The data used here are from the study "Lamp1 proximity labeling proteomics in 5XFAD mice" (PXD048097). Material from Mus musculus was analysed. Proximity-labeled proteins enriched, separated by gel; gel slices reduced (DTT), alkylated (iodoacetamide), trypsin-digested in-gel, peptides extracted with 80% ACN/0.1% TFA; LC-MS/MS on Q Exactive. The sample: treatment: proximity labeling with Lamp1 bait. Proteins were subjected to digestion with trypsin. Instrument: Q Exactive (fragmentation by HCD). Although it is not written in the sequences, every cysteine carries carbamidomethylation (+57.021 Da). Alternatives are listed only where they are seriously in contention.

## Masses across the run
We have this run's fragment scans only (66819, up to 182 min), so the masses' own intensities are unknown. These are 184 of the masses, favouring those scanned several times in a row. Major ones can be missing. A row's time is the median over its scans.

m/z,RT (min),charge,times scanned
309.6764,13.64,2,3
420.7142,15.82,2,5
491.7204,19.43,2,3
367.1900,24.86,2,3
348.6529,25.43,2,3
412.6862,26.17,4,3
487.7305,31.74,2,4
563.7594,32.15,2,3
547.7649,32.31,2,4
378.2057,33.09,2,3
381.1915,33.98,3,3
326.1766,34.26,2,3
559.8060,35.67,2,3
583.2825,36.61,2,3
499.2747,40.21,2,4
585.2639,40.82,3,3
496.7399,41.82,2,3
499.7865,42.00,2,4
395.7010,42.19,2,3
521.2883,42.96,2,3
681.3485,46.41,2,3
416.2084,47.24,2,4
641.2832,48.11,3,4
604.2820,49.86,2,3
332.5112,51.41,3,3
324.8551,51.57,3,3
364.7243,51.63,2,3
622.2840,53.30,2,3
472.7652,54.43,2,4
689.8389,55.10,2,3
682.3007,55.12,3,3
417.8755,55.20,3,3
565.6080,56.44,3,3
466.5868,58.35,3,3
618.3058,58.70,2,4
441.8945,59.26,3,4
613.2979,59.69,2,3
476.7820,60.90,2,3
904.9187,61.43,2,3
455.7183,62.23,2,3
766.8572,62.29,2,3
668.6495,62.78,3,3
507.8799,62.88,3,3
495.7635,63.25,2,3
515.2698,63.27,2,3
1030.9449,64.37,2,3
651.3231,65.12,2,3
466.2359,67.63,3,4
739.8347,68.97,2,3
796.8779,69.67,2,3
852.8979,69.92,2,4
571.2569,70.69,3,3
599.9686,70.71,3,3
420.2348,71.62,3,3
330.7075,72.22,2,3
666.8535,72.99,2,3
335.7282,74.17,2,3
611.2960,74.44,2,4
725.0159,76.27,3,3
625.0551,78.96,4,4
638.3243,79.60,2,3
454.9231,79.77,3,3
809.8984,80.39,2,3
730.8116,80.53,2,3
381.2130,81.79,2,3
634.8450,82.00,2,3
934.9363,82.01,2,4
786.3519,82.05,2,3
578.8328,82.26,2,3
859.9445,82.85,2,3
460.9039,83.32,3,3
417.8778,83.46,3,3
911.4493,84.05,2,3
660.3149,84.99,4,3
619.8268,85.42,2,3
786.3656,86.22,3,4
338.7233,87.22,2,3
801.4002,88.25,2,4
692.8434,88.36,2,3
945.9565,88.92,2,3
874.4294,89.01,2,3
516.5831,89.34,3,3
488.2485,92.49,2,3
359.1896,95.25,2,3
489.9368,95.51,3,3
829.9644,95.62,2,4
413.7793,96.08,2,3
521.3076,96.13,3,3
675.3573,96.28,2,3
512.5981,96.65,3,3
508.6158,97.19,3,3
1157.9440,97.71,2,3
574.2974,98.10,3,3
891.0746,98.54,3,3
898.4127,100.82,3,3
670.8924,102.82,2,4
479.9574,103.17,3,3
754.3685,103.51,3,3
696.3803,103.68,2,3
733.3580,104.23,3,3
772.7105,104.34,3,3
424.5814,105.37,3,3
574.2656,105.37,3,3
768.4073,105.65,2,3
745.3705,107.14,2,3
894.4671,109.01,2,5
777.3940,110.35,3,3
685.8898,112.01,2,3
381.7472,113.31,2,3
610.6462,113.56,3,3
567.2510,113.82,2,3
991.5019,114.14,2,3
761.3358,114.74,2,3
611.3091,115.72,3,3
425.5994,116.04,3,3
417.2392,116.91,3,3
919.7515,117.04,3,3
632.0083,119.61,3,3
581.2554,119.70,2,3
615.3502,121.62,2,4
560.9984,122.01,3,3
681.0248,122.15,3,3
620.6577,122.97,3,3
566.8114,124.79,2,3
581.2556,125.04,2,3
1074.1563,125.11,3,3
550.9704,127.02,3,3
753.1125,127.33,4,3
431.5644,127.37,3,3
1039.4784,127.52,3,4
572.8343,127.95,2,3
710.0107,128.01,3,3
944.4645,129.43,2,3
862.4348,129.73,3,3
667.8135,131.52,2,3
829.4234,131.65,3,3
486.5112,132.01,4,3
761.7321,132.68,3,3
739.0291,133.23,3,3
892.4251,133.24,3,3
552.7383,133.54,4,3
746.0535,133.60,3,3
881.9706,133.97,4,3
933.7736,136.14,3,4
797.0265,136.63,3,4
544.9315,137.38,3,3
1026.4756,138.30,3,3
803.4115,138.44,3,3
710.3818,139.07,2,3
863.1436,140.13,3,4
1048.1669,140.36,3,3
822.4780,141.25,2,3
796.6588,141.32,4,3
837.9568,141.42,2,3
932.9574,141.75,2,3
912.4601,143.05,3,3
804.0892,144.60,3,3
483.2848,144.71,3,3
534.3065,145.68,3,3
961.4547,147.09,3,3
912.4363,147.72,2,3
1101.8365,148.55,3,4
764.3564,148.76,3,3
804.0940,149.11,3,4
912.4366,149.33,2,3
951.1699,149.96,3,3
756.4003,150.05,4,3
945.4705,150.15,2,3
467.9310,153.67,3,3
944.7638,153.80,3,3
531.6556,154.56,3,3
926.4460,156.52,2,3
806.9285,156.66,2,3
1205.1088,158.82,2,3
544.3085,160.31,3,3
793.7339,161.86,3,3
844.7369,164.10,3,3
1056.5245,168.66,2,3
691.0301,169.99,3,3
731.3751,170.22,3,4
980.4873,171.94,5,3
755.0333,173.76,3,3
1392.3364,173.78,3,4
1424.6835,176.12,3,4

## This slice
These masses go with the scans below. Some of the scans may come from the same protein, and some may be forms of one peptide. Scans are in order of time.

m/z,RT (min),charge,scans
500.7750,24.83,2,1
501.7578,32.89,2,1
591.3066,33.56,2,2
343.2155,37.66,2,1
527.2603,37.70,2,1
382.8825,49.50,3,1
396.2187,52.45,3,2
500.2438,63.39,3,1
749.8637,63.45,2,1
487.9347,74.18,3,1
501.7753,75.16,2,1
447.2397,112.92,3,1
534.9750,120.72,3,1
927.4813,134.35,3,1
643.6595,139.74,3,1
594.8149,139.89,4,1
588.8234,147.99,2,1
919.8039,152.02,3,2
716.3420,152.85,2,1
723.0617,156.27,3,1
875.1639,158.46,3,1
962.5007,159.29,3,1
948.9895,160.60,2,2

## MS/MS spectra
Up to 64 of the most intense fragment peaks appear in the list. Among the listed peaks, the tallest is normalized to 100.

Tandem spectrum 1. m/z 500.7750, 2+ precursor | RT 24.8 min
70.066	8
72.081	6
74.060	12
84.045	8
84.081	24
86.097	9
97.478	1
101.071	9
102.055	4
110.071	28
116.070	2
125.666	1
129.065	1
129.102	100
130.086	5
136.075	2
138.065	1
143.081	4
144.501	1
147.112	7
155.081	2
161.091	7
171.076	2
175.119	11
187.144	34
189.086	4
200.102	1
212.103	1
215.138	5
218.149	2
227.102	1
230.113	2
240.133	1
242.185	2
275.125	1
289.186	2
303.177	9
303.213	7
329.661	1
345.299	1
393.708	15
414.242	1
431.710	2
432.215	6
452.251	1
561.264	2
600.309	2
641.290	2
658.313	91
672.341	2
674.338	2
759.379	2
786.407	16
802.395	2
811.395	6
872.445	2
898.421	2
Proposed peptides:
#1 TLKPEEQR (confidence 99%)
Source protein: Plectin (Plec, Q9QXS1)
Peak annotations: 70.066 (imm P); 74.060 (a1); 84.045 (imm E-H2O); 84.081 (imm K-NH3); 86.097 (imm L/I); 101.071 (imm Q); 102.055 (imm E); 175.119 (y1); 187.144 (a2); 215.138 (b2); 227.102 (int. PE); 242.185 (int. LK); 303.177 (y2); 329.661 (y5++); 393.708 (y6++); 432.215 (y3); 561.264 (y4); 641.290 (y5-NH3); 658.313 (y5); 786.407 (y6)

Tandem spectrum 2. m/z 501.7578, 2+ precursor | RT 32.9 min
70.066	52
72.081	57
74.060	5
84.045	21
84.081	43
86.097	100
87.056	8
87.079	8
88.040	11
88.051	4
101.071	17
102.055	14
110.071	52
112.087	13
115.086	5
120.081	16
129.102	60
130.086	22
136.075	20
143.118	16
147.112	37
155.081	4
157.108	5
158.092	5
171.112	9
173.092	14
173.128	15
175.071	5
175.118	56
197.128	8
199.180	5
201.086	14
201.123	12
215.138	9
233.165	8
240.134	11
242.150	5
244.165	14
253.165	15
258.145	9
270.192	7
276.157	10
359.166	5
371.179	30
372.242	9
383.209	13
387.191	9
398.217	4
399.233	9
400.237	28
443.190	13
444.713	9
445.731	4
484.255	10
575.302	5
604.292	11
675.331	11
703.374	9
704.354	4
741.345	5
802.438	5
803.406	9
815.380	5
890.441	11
Proposed peptides:
#1 VAQEGLEEK (confidence 90%)
Source protein: Nesprin-1 (Syne1, Q6ZWR6)
Peak annotations: 72.081 (imm V); 84.045 (imm E-H2O); 84.081 (imm K-NH3); 86.097 (imm L/I); 101.071 (imm Q); 102.055 (imm E); 129.102 (y1-H2O); 130.086 (y1-NH3); 143.118 (a2); 147.112 (y1); 171.112 (b2); 258.145 (y2-H2O); 276.157 (y2); 387.191 (y3-H2O); 575.302 (y5); 815.380 (y7-NH3)

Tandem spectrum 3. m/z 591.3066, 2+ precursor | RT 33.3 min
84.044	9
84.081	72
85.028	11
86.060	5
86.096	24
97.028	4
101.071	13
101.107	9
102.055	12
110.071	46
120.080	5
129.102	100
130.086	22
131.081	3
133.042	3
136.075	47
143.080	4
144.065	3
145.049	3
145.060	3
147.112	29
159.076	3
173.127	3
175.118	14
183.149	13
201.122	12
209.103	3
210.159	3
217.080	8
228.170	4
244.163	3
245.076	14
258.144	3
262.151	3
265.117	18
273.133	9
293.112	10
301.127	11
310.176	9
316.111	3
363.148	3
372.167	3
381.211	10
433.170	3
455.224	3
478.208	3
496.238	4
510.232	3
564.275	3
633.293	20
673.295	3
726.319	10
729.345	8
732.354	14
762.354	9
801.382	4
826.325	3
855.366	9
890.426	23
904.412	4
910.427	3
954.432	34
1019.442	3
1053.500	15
Proposed peptides:
#1 KVVETEDAYK (confidence 99%)
Source protein: Ras-related protein Rab-35 (Rab35, Q6PHN9)
Peak annotations: 84.044 (imm E-H2O); 84.081 (imm K-NH3); 101.107 (a1); 102.055 (imm E); 129.102 (y1-H2O); 130.086 (y1-NH3); 136.075 (imm Y); 147.112 (y1); 210.159 (b2-H2O); 228.170 (b2); 310.176 (y2); 316.111 (int. EDA); 381.211 (y3); 496.238 (y4); 726.319 (y6); 801.382 (b7); 855.366 (y7); 954.432 (y8); 1053.500 (y9)

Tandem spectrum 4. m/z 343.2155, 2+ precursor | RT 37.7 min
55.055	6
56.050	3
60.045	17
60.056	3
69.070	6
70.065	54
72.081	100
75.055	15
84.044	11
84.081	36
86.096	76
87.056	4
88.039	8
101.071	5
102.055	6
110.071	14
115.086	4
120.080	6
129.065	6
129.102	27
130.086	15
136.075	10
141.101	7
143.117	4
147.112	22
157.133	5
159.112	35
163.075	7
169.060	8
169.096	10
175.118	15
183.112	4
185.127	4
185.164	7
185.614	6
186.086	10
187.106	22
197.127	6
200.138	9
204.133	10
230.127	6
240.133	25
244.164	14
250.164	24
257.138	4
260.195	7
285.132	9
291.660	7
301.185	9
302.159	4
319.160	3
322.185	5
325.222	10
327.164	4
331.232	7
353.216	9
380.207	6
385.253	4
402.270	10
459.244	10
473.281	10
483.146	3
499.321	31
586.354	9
Proposed peptides:
#1 VSPAALK (confidence 99%)
Source protein: Pyrroline-5-carboxylate reductase 2 (Pycr2, Q922Q4)
Peak annotations: 60.045 (imm S); 70.065 (imm P); 72.081 (imm V); 84.081 (imm K-NH3); 86.096 (imm L/I); 129.102 (y1-H2O); 130.086 (y1-NH3); 147.112 (y1); 157.133 (int. AL-CO); 159.112 (a2); 169.096 (b2-H2O); 185.127 (int. AL); 187.106 (b2); 240.133 (int. PAA); 250.164 (y5++); 260.195 (y2); 327.164 (int. SPAA); 331.232 (y3); 353.216 (int. PAAL); 402.270 (y4); 499.321 (y5); 586.354 (y6)

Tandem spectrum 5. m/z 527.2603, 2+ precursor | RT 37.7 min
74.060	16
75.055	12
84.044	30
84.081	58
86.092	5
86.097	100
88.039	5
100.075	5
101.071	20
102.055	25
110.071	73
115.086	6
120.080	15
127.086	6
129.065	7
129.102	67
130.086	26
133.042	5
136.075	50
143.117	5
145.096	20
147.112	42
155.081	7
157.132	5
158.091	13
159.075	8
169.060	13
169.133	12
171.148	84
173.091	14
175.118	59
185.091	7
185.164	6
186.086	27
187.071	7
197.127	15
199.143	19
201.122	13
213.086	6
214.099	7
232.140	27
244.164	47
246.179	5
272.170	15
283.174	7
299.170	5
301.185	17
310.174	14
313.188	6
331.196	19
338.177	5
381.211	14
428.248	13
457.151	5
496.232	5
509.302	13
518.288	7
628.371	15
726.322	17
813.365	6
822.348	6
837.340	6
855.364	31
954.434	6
Against scan 3, the neutral mass is about 128.09 Da lighter. Shared peaks include scan 3's y1, y2, y3, y4, y6, y7 and y8.
Proposed peptides:
#1 VVETEDAYK (confidence 99%)
Source protein: Ras-related protein Rab-35 (Rab35, Q6PHN9)
Peak annotations: 74.060 (imm T); 84.044 (imm E-H2O); 84.081 (imm K-NH3); 88.039 (imm D); 102.055 (imm E); 129.102 (y1-H2O); 130.086 (y1-NH3); 136.075 (imm Y); 147.112 (y1); 171.148 (a2); 199.143 (b2); 310.174 (y2); 381.211 (y3); 496.232 (y4); 726.322 (y6); 855.364 (y7); 954.434 (y8)

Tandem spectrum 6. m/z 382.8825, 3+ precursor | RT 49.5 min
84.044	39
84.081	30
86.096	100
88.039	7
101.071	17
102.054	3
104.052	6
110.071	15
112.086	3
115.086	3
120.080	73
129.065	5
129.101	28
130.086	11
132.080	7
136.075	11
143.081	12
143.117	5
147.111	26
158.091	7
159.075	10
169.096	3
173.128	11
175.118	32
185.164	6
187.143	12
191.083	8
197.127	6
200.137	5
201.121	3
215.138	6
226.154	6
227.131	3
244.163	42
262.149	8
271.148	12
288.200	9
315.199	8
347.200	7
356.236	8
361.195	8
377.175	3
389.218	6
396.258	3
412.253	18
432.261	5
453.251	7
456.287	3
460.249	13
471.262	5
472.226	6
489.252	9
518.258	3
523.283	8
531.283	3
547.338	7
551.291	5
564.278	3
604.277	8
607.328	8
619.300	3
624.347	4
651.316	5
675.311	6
Proposed peptides:
#1 KLM[Oxidation]AFQPAPK (confidence 99%)
Source protein: Pyrroline-5-carboxylate reductase 2 (Pycr2, Q922Q4)
Peak annotations: 84.044 (imm Q-NH3); 84.081 (imm K-NH3); 86.096 (imm L/I); 101.071 (imm Q); 104.052 (imm M); 120.080 (imm F); 129.101 (y1-H2O); 130.086 (y1-NH3); 147.111 (y1); 169.096 (int. PA); 226.154 (y2-H2O); 244.163 (y2); 315.199 (y3); 389.218 (b3); 396.258 (b4-CH4SO); 412.253 (y4); 523.283 (y5-NH3)

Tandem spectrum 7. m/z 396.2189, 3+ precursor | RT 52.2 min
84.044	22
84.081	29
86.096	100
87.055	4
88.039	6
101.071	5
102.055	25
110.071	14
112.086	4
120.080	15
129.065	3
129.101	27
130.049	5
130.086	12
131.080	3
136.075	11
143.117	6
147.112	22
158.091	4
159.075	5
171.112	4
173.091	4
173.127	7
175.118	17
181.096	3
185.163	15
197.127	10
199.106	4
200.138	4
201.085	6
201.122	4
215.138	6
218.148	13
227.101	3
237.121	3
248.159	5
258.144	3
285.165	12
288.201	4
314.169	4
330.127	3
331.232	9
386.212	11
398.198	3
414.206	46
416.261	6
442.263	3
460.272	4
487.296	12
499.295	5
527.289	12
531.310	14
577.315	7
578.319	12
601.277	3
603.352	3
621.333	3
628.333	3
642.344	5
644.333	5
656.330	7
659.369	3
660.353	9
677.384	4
Proposed peptides:
#1 RQELEAELAK (confidence 99%)
Source protein: Plectin (Plec, Q9QXS1)
Peak annotations: 84.044 (imm E-H2O); 84.081 (imm K-NH3); 86.096 (imm L/I); 101.071 (imm Q); 102.055 (imm E); 112.086 (imm R-NH3); 129.101 (y1-H2O); 130.086 (y1-NH3); 147.112 (y1); 173.091 (int. EA-CO); 200.138 (y2-H2O); 201.085 (int. EA); 201.122 (y2-NH3); 218.148 (y2); 285.165 (b2); 314.169 (int. LEA); 330.127 (int. EAE); 331.232 (y3); 386.212 (a3); 414.206 (b3); 442.263 (y4-H2O); 460.272 (y4); 499.295 (a4); 527.289 (b4); 531.310 (y5); 628.333 (a5); 642.344 (y6-H2O); 656.330 (b5); 660.353 (y6)

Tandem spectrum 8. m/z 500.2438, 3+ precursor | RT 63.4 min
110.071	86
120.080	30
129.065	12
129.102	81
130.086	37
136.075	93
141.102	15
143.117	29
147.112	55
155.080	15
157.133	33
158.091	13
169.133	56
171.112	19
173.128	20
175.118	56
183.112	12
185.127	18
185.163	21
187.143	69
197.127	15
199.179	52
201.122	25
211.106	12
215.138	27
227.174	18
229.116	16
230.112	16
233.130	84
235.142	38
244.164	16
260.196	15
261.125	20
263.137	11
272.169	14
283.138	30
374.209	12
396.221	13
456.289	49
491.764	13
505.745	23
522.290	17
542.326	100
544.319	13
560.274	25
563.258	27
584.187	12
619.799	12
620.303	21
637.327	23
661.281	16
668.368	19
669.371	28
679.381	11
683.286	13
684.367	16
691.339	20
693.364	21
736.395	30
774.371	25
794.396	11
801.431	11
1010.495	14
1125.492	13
Proposed peptides:
#1 M[Oxidation]LLDSEDHPGQLK (confidence 99%)
Source protein: Pyrroline-5-carboxylate reductase 2 (Pycr2, Q922Q4)
Peak annotations: 110.071 (imm H); 129.102 (y1-H2O); 130.086 (y1-NH3); 147.112 (y1); 197.127 (b2-CH4SO); 233.130 (a2); 260.196 (y2); 261.125 (b2); 283.138 (int. PGQ); 374.209 (b3); 396.221 (int. PGQL); 505.745 (y9++); 542.326 (y5); 563.258 (y10++); 619.799 (y11++); 679.381 (y6)

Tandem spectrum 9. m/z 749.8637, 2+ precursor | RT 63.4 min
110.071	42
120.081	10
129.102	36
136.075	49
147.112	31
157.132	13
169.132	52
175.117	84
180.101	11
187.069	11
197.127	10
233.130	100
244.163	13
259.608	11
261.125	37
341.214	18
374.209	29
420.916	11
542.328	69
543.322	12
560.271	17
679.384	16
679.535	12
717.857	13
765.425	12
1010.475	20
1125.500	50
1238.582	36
Same neutral mass as scan 8, at another charge and at about the same time. Shared peaks include that scan's b2, b3, y1, y5 and y6.
Proposed peptides:
#1 M[Oxidation]LLDSEDHPGQLK (confidence 99%)
Source protein: Pyrroline-5-carboxylate reductase 2 (Pycr2, Q922Q4)
Peak annotations: 110.071 (imm H); 129.102 (y1-H2O); 147.112 (y1); 197.127 (b2-CH4SO); 233.130 (a2); 261.125 (b2); 374.209 (b3); 542.328 (y5); 679.384 (y6); 717.857 (p-CH4SO++); 1010.475 (y9); 1125.500 (y10); 1238.582 (y11)

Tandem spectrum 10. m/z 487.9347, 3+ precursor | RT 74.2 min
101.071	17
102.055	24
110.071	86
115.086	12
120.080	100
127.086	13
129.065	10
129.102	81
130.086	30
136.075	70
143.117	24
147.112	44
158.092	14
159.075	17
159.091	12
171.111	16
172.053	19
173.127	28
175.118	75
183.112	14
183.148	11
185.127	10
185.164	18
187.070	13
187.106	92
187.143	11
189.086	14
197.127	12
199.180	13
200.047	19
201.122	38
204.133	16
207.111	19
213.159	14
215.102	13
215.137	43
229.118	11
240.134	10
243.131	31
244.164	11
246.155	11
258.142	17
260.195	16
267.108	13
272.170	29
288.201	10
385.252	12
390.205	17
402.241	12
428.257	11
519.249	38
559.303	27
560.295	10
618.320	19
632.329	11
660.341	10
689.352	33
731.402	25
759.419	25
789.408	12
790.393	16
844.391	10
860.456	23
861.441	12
Proposed peptides:
#1 KLESTLTGLEQSR (confidence 90%)
Source protein: Nesprin-1 (Syne1, Q6ZWR6)
Peak annotations: 101.071 (imm Q); 102.055 (imm E); 158.092 (y1-NH3); 175.118 (y1); 390.205 (y3); 519.249 (y4); 559.303 (b5); 632.329 (y5); 689.352 (y6); 790.393 (y7)

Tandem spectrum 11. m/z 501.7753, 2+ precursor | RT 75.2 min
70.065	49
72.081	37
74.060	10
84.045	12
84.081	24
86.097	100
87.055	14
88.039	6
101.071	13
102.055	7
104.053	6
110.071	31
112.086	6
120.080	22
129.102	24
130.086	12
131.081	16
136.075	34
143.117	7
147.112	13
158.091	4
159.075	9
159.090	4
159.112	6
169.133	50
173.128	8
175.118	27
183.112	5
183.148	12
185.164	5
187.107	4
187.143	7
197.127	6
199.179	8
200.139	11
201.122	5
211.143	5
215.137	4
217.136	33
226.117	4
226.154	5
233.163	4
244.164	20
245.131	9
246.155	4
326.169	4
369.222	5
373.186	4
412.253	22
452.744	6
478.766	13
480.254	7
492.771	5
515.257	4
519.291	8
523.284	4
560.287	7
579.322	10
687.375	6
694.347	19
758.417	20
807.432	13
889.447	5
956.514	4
Against scan 6, the neutral mass is about 144.09 Da lighter. The peaks in common include scan 6's y1, y2 and y4. Moved by the same mass: scan 6's b3 to 245.131 (b2 here).
Proposed peptides:
#1 LMAFQPAPK (confidence 99%)
Source protein: Pyrroline-5-carboxylate reductase 2 (Pycr2, Q922Q4)
Peak annotations: 70.065 (imm P); 84.045 (imm Q-NH3); 84.081 (imm K-NH3); 86.097 (imm L/I); 101.071 (imm Q); 104.053 (imm M); 120.080 (imm F); 129.102 (y1-H2O); 130.086 (y1-NH3); 147.112 (y1); 217.136 (a2); 226.154 (y2-H2O); 244.164 (y2); 245.131 (b2); 373.186 (int. FQP); 412.253 (y4); 492.771 (p-H2O++); 523.284 (y5-NH3); 687.375 (y6); 758.417 (y7); 889.447 (y8)

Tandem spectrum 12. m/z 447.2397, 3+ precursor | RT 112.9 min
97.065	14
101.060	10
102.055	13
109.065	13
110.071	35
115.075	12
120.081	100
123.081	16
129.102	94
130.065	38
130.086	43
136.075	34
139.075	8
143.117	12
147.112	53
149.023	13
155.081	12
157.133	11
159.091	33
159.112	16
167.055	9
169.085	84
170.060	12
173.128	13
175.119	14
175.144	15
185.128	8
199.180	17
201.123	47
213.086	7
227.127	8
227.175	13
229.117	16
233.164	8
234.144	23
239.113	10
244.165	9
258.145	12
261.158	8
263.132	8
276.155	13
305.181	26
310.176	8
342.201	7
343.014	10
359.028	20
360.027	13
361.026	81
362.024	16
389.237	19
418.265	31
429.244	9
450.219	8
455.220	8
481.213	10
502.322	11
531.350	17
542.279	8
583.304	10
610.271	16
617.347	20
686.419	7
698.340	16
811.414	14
Proposed peptides:
#1 HTQWGIDILEK (confidence 99%)
Source protein: Formin-binding protein 1 (Fnbp1, Q80TY0)
Peak annotations: 102.055 (imm E); 110.071 (imm H); 129.102 (y1-H2O); 130.086 (y1-NH3); 147.112 (y1); 159.091 (imm W); 239.113 (b2); 258.145 (y2-H2O); 276.155 (y2); 342.201 (int. IDI); 389.237 (y3); 502.322 (y4); 610.271 (b5); 617.347 (y5)

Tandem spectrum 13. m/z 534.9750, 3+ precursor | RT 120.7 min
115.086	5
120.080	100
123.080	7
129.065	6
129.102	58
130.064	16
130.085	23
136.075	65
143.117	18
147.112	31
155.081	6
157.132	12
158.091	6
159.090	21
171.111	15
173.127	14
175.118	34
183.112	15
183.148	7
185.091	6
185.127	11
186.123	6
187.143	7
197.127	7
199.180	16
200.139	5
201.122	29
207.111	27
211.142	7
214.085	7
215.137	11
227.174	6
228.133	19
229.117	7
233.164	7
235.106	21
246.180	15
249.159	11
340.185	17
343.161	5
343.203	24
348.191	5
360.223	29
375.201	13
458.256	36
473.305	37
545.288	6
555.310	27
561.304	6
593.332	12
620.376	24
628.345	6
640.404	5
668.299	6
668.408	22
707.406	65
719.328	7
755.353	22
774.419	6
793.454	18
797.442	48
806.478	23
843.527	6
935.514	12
Proposed peptides:
#1 KLSEPLEVSFINVK (confidence 99%)
Source protein: Nesprin-1 (Syne1, Q6ZWR6)
Peak annotations: 120.080 (imm F); 129.102 (y1-H2O); 130.085 (y1-NH3); 147.112 (y1); 173.127 (int. LS-CO); 183.112 (int. LS-H2O); 183.148 (int. PL-CO); 200.139 (int. IN-CO); 201.122 (int. LS); 207.111 (int. SF-CO); 211.142 (int. PL); 228.133 (int. IN); 229.117 (int. EV); 235.106 (int. SF); 246.180 (y2); 340.185 (int. EPL); 348.191 (int. SFI); 360.223 (y3); 375.201 (int. FIN); 458.256 (b4); 473.305 (y4); 555.310 (b5); 620.376 (y5); 707.406 (y6); 797.442 (b7); 806.478 (y7); 935.514 (y8)

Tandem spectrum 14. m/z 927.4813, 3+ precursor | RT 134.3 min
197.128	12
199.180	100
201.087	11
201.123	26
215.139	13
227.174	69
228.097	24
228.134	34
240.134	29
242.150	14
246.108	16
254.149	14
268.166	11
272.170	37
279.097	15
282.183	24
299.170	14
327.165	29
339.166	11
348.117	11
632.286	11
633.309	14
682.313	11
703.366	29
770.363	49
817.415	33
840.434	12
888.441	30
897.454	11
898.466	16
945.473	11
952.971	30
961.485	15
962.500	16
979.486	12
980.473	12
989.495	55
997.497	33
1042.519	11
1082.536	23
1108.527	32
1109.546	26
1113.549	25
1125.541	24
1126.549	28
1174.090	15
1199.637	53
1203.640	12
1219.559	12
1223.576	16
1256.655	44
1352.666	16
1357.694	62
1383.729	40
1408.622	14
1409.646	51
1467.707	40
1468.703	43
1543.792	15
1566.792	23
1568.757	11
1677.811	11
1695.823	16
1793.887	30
Proposed peptides:
#1 LLTGSSEAVQVQVDNLQNLHDELEK isolated at M+1 (confidence 90%)
Source protein: Nesprin-1 (Syne1, Q6ZWR6)
Peak annotations: 199.180 (a2); 227.174 (b2); 228.097 (int. TGS-H2O); 246.108 (int. TGS); 299.170 (int. AVQ); 633.309 (y5); 770.363 (y6); 840.434 (b9-H2O); 888.441 (y15-H2O++); 897.454 (y15++); 952.971 (y16-NH3++); 961.485 (y16++); 979.486 (y8-H2O); 980.473 (y8-NH3); 997.497 (y8); 1108.527 (y9-NH3); 1125.541 (y9); 1126.549 (y9 M+1); 1352.666 (y11); 1467.707 (y12); 1468.703 (y12 M+1); 1566.792 (y13); 1677.811 (y14-NH3); 1793.887 (y15)

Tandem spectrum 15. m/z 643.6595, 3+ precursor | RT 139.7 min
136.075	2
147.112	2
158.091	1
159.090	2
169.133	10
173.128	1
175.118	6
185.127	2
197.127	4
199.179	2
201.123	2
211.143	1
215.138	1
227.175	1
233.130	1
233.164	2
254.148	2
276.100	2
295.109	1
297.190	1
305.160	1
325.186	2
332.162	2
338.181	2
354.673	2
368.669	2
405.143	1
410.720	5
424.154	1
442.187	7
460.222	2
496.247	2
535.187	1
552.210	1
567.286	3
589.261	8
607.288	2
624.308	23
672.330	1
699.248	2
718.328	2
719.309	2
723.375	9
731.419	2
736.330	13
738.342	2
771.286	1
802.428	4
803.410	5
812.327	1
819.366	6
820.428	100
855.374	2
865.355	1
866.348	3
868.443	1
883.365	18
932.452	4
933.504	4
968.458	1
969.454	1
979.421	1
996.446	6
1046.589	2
Proposed peptides:
#1 LAM[Oxidation]QEFM[Oxidation]ILPVGASSFR (confidence 99%)
Source protein: Alpha-enolase (Eno1, P17182)
Peak annotations: 158.091 (y1-NH3); 169.133 (int. PV-CO); 175.118 (y1); 185.127 (b2); 197.127 (int. PV); 199.179 (int. IL-CO); 211.143 (int. LP); 227.175 (int. IL); 254.148 (int. PVG); 276.100 (int. M[Oxidation]Q); 295.109 (int. FM[Oxidation]); 305.160 (y2-NH3); 325.186 (int. PVGA); 332.162 (b3); 405.143 (int. M[Oxidation]QE); 410.720 (y8++); 424.154 (int. EFM[Oxidation]); 460.222 (b4); 496.247 (y4); 552.210 (int. M[Oxidation]QEF); 567.286 (y5); 589.261 (b5); 624.308 (y6); 672.330 (b6-CH4SO); 719.309 (b6-NH3); 723.375 (y7); 736.330 (b6); 819.366 (b7-CH4SO); 820.428 (y8); 855.374 (a7); 865.355 (b7-H2O); 883.365 (b7); 932.452 (b8-CH4SO); 933.504 (y9); 968.458 (a8); 969.454 (a8 M+1); 979.421 (b8-NH3); 996.446 (b8); 1046.589 (y10)

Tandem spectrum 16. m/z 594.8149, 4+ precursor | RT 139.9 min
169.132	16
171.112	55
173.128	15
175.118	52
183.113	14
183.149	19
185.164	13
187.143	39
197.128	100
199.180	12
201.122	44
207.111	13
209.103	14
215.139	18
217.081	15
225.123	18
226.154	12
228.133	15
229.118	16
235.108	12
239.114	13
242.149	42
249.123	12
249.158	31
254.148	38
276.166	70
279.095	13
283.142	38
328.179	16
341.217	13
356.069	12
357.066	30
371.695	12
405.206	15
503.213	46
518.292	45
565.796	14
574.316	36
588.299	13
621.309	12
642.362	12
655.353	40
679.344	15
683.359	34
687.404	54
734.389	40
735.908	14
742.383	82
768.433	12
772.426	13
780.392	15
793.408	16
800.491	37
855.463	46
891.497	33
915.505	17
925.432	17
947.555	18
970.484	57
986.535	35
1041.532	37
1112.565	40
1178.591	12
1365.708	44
Proposed peptides: no peptide assigned

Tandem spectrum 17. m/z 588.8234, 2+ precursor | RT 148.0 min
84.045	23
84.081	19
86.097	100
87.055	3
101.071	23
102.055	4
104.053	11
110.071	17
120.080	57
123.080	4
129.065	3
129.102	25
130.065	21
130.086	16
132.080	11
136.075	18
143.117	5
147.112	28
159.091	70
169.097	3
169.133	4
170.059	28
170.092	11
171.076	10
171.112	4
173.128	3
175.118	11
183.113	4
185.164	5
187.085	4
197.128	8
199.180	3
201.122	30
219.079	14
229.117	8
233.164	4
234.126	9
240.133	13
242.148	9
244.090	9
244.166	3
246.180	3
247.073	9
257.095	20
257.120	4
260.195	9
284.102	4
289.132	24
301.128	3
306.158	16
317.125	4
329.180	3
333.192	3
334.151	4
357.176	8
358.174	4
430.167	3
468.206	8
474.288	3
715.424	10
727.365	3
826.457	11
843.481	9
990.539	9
Proposed peptides:
#1 WFQLQDLVK (confidence 99%)
Source protein: Nesprin-1 (Syne1, Q6ZWR6)
Peak annotations: 84.045 (imm Q-NH3); 84.081 (imm K-NH3); 86.097 (imm L/I); 101.071 (imm Q); 120.080 (imm F); 129.102 (y1-H2O); 130.086 (y1-NH3); 147.112 (y1); 159.091 (imm W); 246.180 (y2); 306.158 (a2); 334.151 (b2); 357.176 (int. LQD); 474.288 (y4); 715.424 (y6); 826.457 (y7-NH3); 843.481 (y7); 990.539 (y8)

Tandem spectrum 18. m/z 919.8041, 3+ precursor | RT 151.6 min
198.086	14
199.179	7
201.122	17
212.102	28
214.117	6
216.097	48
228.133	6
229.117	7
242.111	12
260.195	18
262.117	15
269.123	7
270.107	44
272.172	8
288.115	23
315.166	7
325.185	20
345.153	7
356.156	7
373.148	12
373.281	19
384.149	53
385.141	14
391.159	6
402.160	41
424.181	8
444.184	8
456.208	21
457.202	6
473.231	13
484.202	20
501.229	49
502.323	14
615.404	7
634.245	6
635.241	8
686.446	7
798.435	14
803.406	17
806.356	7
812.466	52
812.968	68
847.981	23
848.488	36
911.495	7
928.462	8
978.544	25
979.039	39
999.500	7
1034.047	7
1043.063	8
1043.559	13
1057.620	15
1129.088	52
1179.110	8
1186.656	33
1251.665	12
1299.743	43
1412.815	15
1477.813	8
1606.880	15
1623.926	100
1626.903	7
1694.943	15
Proposed peptides:
#1 DATNVGDEGGFAPNILENKEALELLK (confidence 99%)
Source protein: Alpha-enolase (Eno1, P17182)
Peak annotations: 198.086 (int. TN-H2O); 212.102 (int. PN); 214.117 (int. NV); 216.097 (int. TN); 228.133 (int. NI); 260.195 (y2); 262.117 (int. GGF); 270.107 (b3-H2O); 288.115 (b3); 315.166 (int. TNV); 325.185 (int. PNI); 373.281 (y3); 384.149 (b4-H2O); 385.141 (b4-NH3); 391.159 (int. EGGF); 402.160 (b4); 473.231 (a5); 484.202 (b5-NH3); 501.229 (b5); 502.323 (y4); 615.404 (y5); 686.446 (y6); 812.466 (y14++); 812.968 (y14++ M+1); 847.981 (y15++); 848.488 (y15++ M+1); 978.544 (y18++); 979.039 (y18++ M+1); 1034.047 (y19-H2O++); 1043.063 (y19++); 1043.559 (y19++ M+1); 1057.620 (y9); 1129.088 (y21++); 1186.656 (y10); 1299.743 (y11); 1412.815 (y12); 1606.880 (y14-NH3); 1623.926 (y14); 1694.943 (y15)

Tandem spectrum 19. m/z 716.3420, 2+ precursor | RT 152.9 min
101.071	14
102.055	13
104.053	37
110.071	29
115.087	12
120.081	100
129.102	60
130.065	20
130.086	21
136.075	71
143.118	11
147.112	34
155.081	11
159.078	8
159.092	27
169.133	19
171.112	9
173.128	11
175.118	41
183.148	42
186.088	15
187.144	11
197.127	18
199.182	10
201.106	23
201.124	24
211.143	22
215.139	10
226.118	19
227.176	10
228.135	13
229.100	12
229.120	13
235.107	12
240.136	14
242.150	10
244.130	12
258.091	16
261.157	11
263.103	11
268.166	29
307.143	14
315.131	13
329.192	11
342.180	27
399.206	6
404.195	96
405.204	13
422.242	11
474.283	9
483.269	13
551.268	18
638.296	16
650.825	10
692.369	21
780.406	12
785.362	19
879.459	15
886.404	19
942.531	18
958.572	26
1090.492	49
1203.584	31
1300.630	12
Proposed peptides:
#1 MPLGFTFSFPCK (confidence 99%)
Source protein: Hexokinase-1 (Hk1, P17710)
Peak annotations: 104.053 (imm M); 120.081 (imm F); 129.102 (y1-H2O); 130.086 (y1-NH3); 147.112 (y1); 201.106 (a2); 229.100 (b2); 268.166 (int. PLG); 307.143 (y2); 342.180 (b3); 399.206 (b4); 404.195 (y3); 551.268 (y4); 638.296 (y5); 650.825 (y11++); 785.362 (y6); 886.404 (y7); 1090.492 (y9); 1203.584 (y10); 1300.630 (y11)

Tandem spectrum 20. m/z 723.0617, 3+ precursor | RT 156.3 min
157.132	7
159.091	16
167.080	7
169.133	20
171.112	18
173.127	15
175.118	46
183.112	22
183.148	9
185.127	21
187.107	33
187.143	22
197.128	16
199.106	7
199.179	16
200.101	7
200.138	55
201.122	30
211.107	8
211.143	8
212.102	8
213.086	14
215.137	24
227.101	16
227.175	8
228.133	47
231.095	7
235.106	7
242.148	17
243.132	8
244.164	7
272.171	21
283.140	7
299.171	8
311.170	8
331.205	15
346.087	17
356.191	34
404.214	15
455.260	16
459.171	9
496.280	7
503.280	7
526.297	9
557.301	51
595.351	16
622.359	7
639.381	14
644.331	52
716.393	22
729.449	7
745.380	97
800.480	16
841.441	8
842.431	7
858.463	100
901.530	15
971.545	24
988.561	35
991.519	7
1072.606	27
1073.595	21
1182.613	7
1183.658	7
Proposed peptides:
#1 NLQVALEQAQTILTSPEVGR (confidence 99%)
Source protein: Nesprin-1 (Syne1, Q6ZWR6)
Peak annotations: 157.132 (int. AL-CO); 171.112 (int. VA); 175.118 (y1); 185.127 (int. AL); 187.143 (int. TI-CO); 197.128 (int. TI-H2O); 199.106 (int. PE-CO); 199.179 (int. IL-CO); 200.101 (int. QA); 200.138 (a2); 211.107 (b2-NH3); 215.137 (int. TI); 227.101 (int. PE); 227.175 (int. IL); 228.133 (b2); 242.148 (int. LQ); 243.132 (int. LE); 299.171 (int. QVA); 331.205 (y3); 356.191 (b3); 455.260 (b4); 526.297 (b5); 557.301 (y5); 622.359 (b6-NH3); 639.381 (b6); 644.331 (y6); 745.380 (y7); 841.441 (y8-NH3); 858.463 (y8); 971.545 (y9); 1072.606 (y10)

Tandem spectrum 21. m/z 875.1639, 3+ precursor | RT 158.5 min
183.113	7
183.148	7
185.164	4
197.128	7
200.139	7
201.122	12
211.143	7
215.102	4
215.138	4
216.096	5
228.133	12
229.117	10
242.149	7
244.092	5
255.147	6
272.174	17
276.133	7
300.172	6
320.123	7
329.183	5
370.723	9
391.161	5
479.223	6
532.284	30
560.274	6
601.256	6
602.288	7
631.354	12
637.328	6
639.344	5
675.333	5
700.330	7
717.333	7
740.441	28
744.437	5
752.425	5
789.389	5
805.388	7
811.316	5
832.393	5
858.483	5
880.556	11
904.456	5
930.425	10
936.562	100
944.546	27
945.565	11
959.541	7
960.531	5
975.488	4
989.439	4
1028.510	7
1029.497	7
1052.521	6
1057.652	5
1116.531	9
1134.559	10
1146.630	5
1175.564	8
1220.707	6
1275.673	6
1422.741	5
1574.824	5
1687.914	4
Proposed peptides:
#1 WLAEVSHLPLSGLGNIPVPLQQVR (confidence 90%)
Source protein: Nesprin-1 (Syne1, Q6ZWR6)
Peak annotations: 228.133 (int. GLG); 272.174 (a2); 300.172 (b2); 370.723 (y6++); 740.441 (y6); 936.562 (y8); 1146.630 (b10); 1220.707 (y11); 1574.824 (b15); 1687.914 (b16)

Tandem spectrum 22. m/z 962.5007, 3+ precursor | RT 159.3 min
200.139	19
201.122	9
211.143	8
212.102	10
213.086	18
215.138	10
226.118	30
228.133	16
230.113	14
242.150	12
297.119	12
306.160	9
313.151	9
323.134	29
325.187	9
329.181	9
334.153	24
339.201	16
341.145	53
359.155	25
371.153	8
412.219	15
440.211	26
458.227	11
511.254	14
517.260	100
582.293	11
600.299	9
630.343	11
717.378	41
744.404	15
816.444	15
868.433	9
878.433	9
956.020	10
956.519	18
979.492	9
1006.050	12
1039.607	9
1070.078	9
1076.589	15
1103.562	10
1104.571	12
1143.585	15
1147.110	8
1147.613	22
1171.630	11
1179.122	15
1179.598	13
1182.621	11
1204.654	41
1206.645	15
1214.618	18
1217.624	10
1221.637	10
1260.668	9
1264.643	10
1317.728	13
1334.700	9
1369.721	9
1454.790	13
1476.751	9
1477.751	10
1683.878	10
Proposed peptides:
#1 ETQVAAM[Oxidation]EVGGITQHIGAFLVSLPSGEK (confidence 90%)
Source protein: Translation initiation factor IF-2, mitochondrial (Mtif2, Q91YJ5)
Peak annotations: 200.139 (int. QV-CO); 201.122 (int. SL); 211.143 (int. LP); 212.102 (int. TQ-H2O); 213.086 (b2-H2O); 215.138 (int. IT); 228.133 (int. QV); 230.113 (int. TQ); 242.150 (int. VAA); 329.181 (int. TQV); 341.145 (b3-H2O); 359.155 (b3); 371.153 (int. PSGE); 440.211 (b4-H2O); 458.227 (b4); 511.254 (b5-H2O); 517.260 (y5); 582.293 (b6-H2O); 600.299 (b6); 630.343 (y6); 717.378 (y7); 816.444 (y8); 956.020 (y19++); 956.519 (y19++ M+1); 1070.078 (y21++); 1076.589 (y10); 1143.585 (y22++); 1147.110 (y23-CH4SO++); 1147.613 (y11); 1179.122 (y23++); 1182.621 (y24-CH4SO++); 1204.654 (y12); 1214.618 (y24++); 1317.728 (y13); 1369.721 (y27-H2O++); 1454.790 (y14); 1683.878 (y16)

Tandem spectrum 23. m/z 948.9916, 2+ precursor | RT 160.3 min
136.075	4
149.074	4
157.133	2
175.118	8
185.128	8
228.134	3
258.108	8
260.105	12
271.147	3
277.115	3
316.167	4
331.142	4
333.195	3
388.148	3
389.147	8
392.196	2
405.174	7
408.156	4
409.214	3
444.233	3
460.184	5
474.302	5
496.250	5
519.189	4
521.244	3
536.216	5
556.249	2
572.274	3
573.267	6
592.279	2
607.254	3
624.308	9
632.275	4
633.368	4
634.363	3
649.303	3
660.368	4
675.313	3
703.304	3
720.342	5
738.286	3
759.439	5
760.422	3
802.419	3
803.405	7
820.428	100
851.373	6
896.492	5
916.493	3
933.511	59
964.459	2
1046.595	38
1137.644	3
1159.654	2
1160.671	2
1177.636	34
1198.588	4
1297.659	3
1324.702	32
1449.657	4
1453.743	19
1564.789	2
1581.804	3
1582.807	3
Compared with scan 15, the neutral mass is about 31.99 Da lighter. The peaks in common include scan 15's b2, y1, y4, y6, y8, y9 and y10. Shifted by that mass: that scan's b7 to 851.373, b8 to 964.459.
Proposed peptides:
#1 LAMQEFMILPVGASSFR (confidence 99%)
Source protein: Alpha-enolase (Eno1, P17182)
Peak annotations: 157.133 (a2); 175.118 (y1); 185.128 (b2); 228.134 (int. VGA); 258.108 (int. QE); 260.105 (int. MQ); 277.115 (int. EF); 316.167 (b3); 331.142 (int. AMQ); 389.147 (int. MQE); 392.196 (int. FMI); 405.174 (int. QEF); 408.156 (int. EFM); 409.214 (y3); 460.184 (int. AMQE); 496.250 (y4); 521.244 (int. EFMI); 536.216 (int. MQEF); 573.267 (b5); 624.308 (y6); 703.304 (b6-NH3); 720.342 (b6); 802.419 (y8-H2O); 803.405 (y8-NH3); 820.428 (y8); 851.373 (b7); 916.493 (y9-NH3); 933.511 (y9); 964.459 (b8); 1046.595 (y10); 1177.636 (y11); 1324.702 (y12); 1453.743 (y13); 1564.789 (y14-NH3); 1581.804 (y14); 1582.807 (y14 M+1)

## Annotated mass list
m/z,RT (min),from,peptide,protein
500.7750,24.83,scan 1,TLKPEEQR,Plec
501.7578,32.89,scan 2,VAQEGLEEK,Syne1
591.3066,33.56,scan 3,KVVETEDAYK,Rab35
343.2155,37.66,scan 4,VSPAALK,Pycr2
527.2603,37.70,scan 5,VVETEDAYK,Rab35
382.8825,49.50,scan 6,KLM[Oxidation]AFQPAPK,Pycr2
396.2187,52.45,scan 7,RQELEAELAK,Plec
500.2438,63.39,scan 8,M[Oxidation]LLDSEDHPGQLK,Pycr2
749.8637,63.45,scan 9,M[Oxidation]LLDSEDHPGQLK,Pycr2
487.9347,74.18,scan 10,KLESTLTGLEQSR,Syne1
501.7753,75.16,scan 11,LMAFQPAPK,Pycr2
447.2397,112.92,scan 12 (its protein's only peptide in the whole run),HTQWGIDILEK,Fnbp1 (rests on one peptide)
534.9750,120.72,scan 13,KLSEPLEVSFINVK,Syne1
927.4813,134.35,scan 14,LLTGSSEAVQVQVDNLQNLHDELEK isolated at M+1,Syne1
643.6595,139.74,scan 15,LAM[Oxidation]QEFM[Oxidation]ILPVGASSFR,Eno1
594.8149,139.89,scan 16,no label,-
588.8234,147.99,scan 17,WFQLQDLVK,Syne1
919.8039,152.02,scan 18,DATNVGDEGGFAPNILENKEALELLK,Eno1
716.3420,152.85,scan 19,MPLGFTFSFPCK,Hk1
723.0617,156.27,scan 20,NLQVALEQAQTILTSPEVGR,Syne1
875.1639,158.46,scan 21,WLAEVSHLPLSGLGNIPVPLQQVR,Syne1
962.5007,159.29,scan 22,ETQVAAM[Oxidation]EVGGITQHIGAFLVSLPSGEK,Mtif2
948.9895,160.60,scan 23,LAMQEFMILPVGASSFR,Eno1

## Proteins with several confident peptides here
- Scans 1 and 7: 2 peptides of Plectin (Plec, Q9QXS1). These scans cover residues 1061-1068 and 1895-1904 of its 4691 residues.
- Scans 2, 10, 13, 14, 17, 20 and 21: 7 peptides of Nesprin-1 (Syne1, Q6ZWR6). These scans cover residues 730-743, 945-953, 1314-1326, 4323-4331, 5641-5660, 7161-7185 and 7581-7604 of its 8799 residues.
- Scans 3 and 5: 2 peptides of Ras-related protein Rab-35 (Rab35, Q6PHN9). These scans cover residues 128-137 of its 201 residues.
- Scans 4, 6, 8, 9 and 11: 4 peptides of Pyrroline-5-carboxylate reductase 2 (Pycr2, Q922Q4). These scans cover residues 107-116, 216-228 and 277-283 of its 320 residues.
- Scans 15, 18 and 23: 2 peptides of Alpha-enolase (Eno1, P17182). These scans cover residues 163-179 and 203-228 of its 434 residues.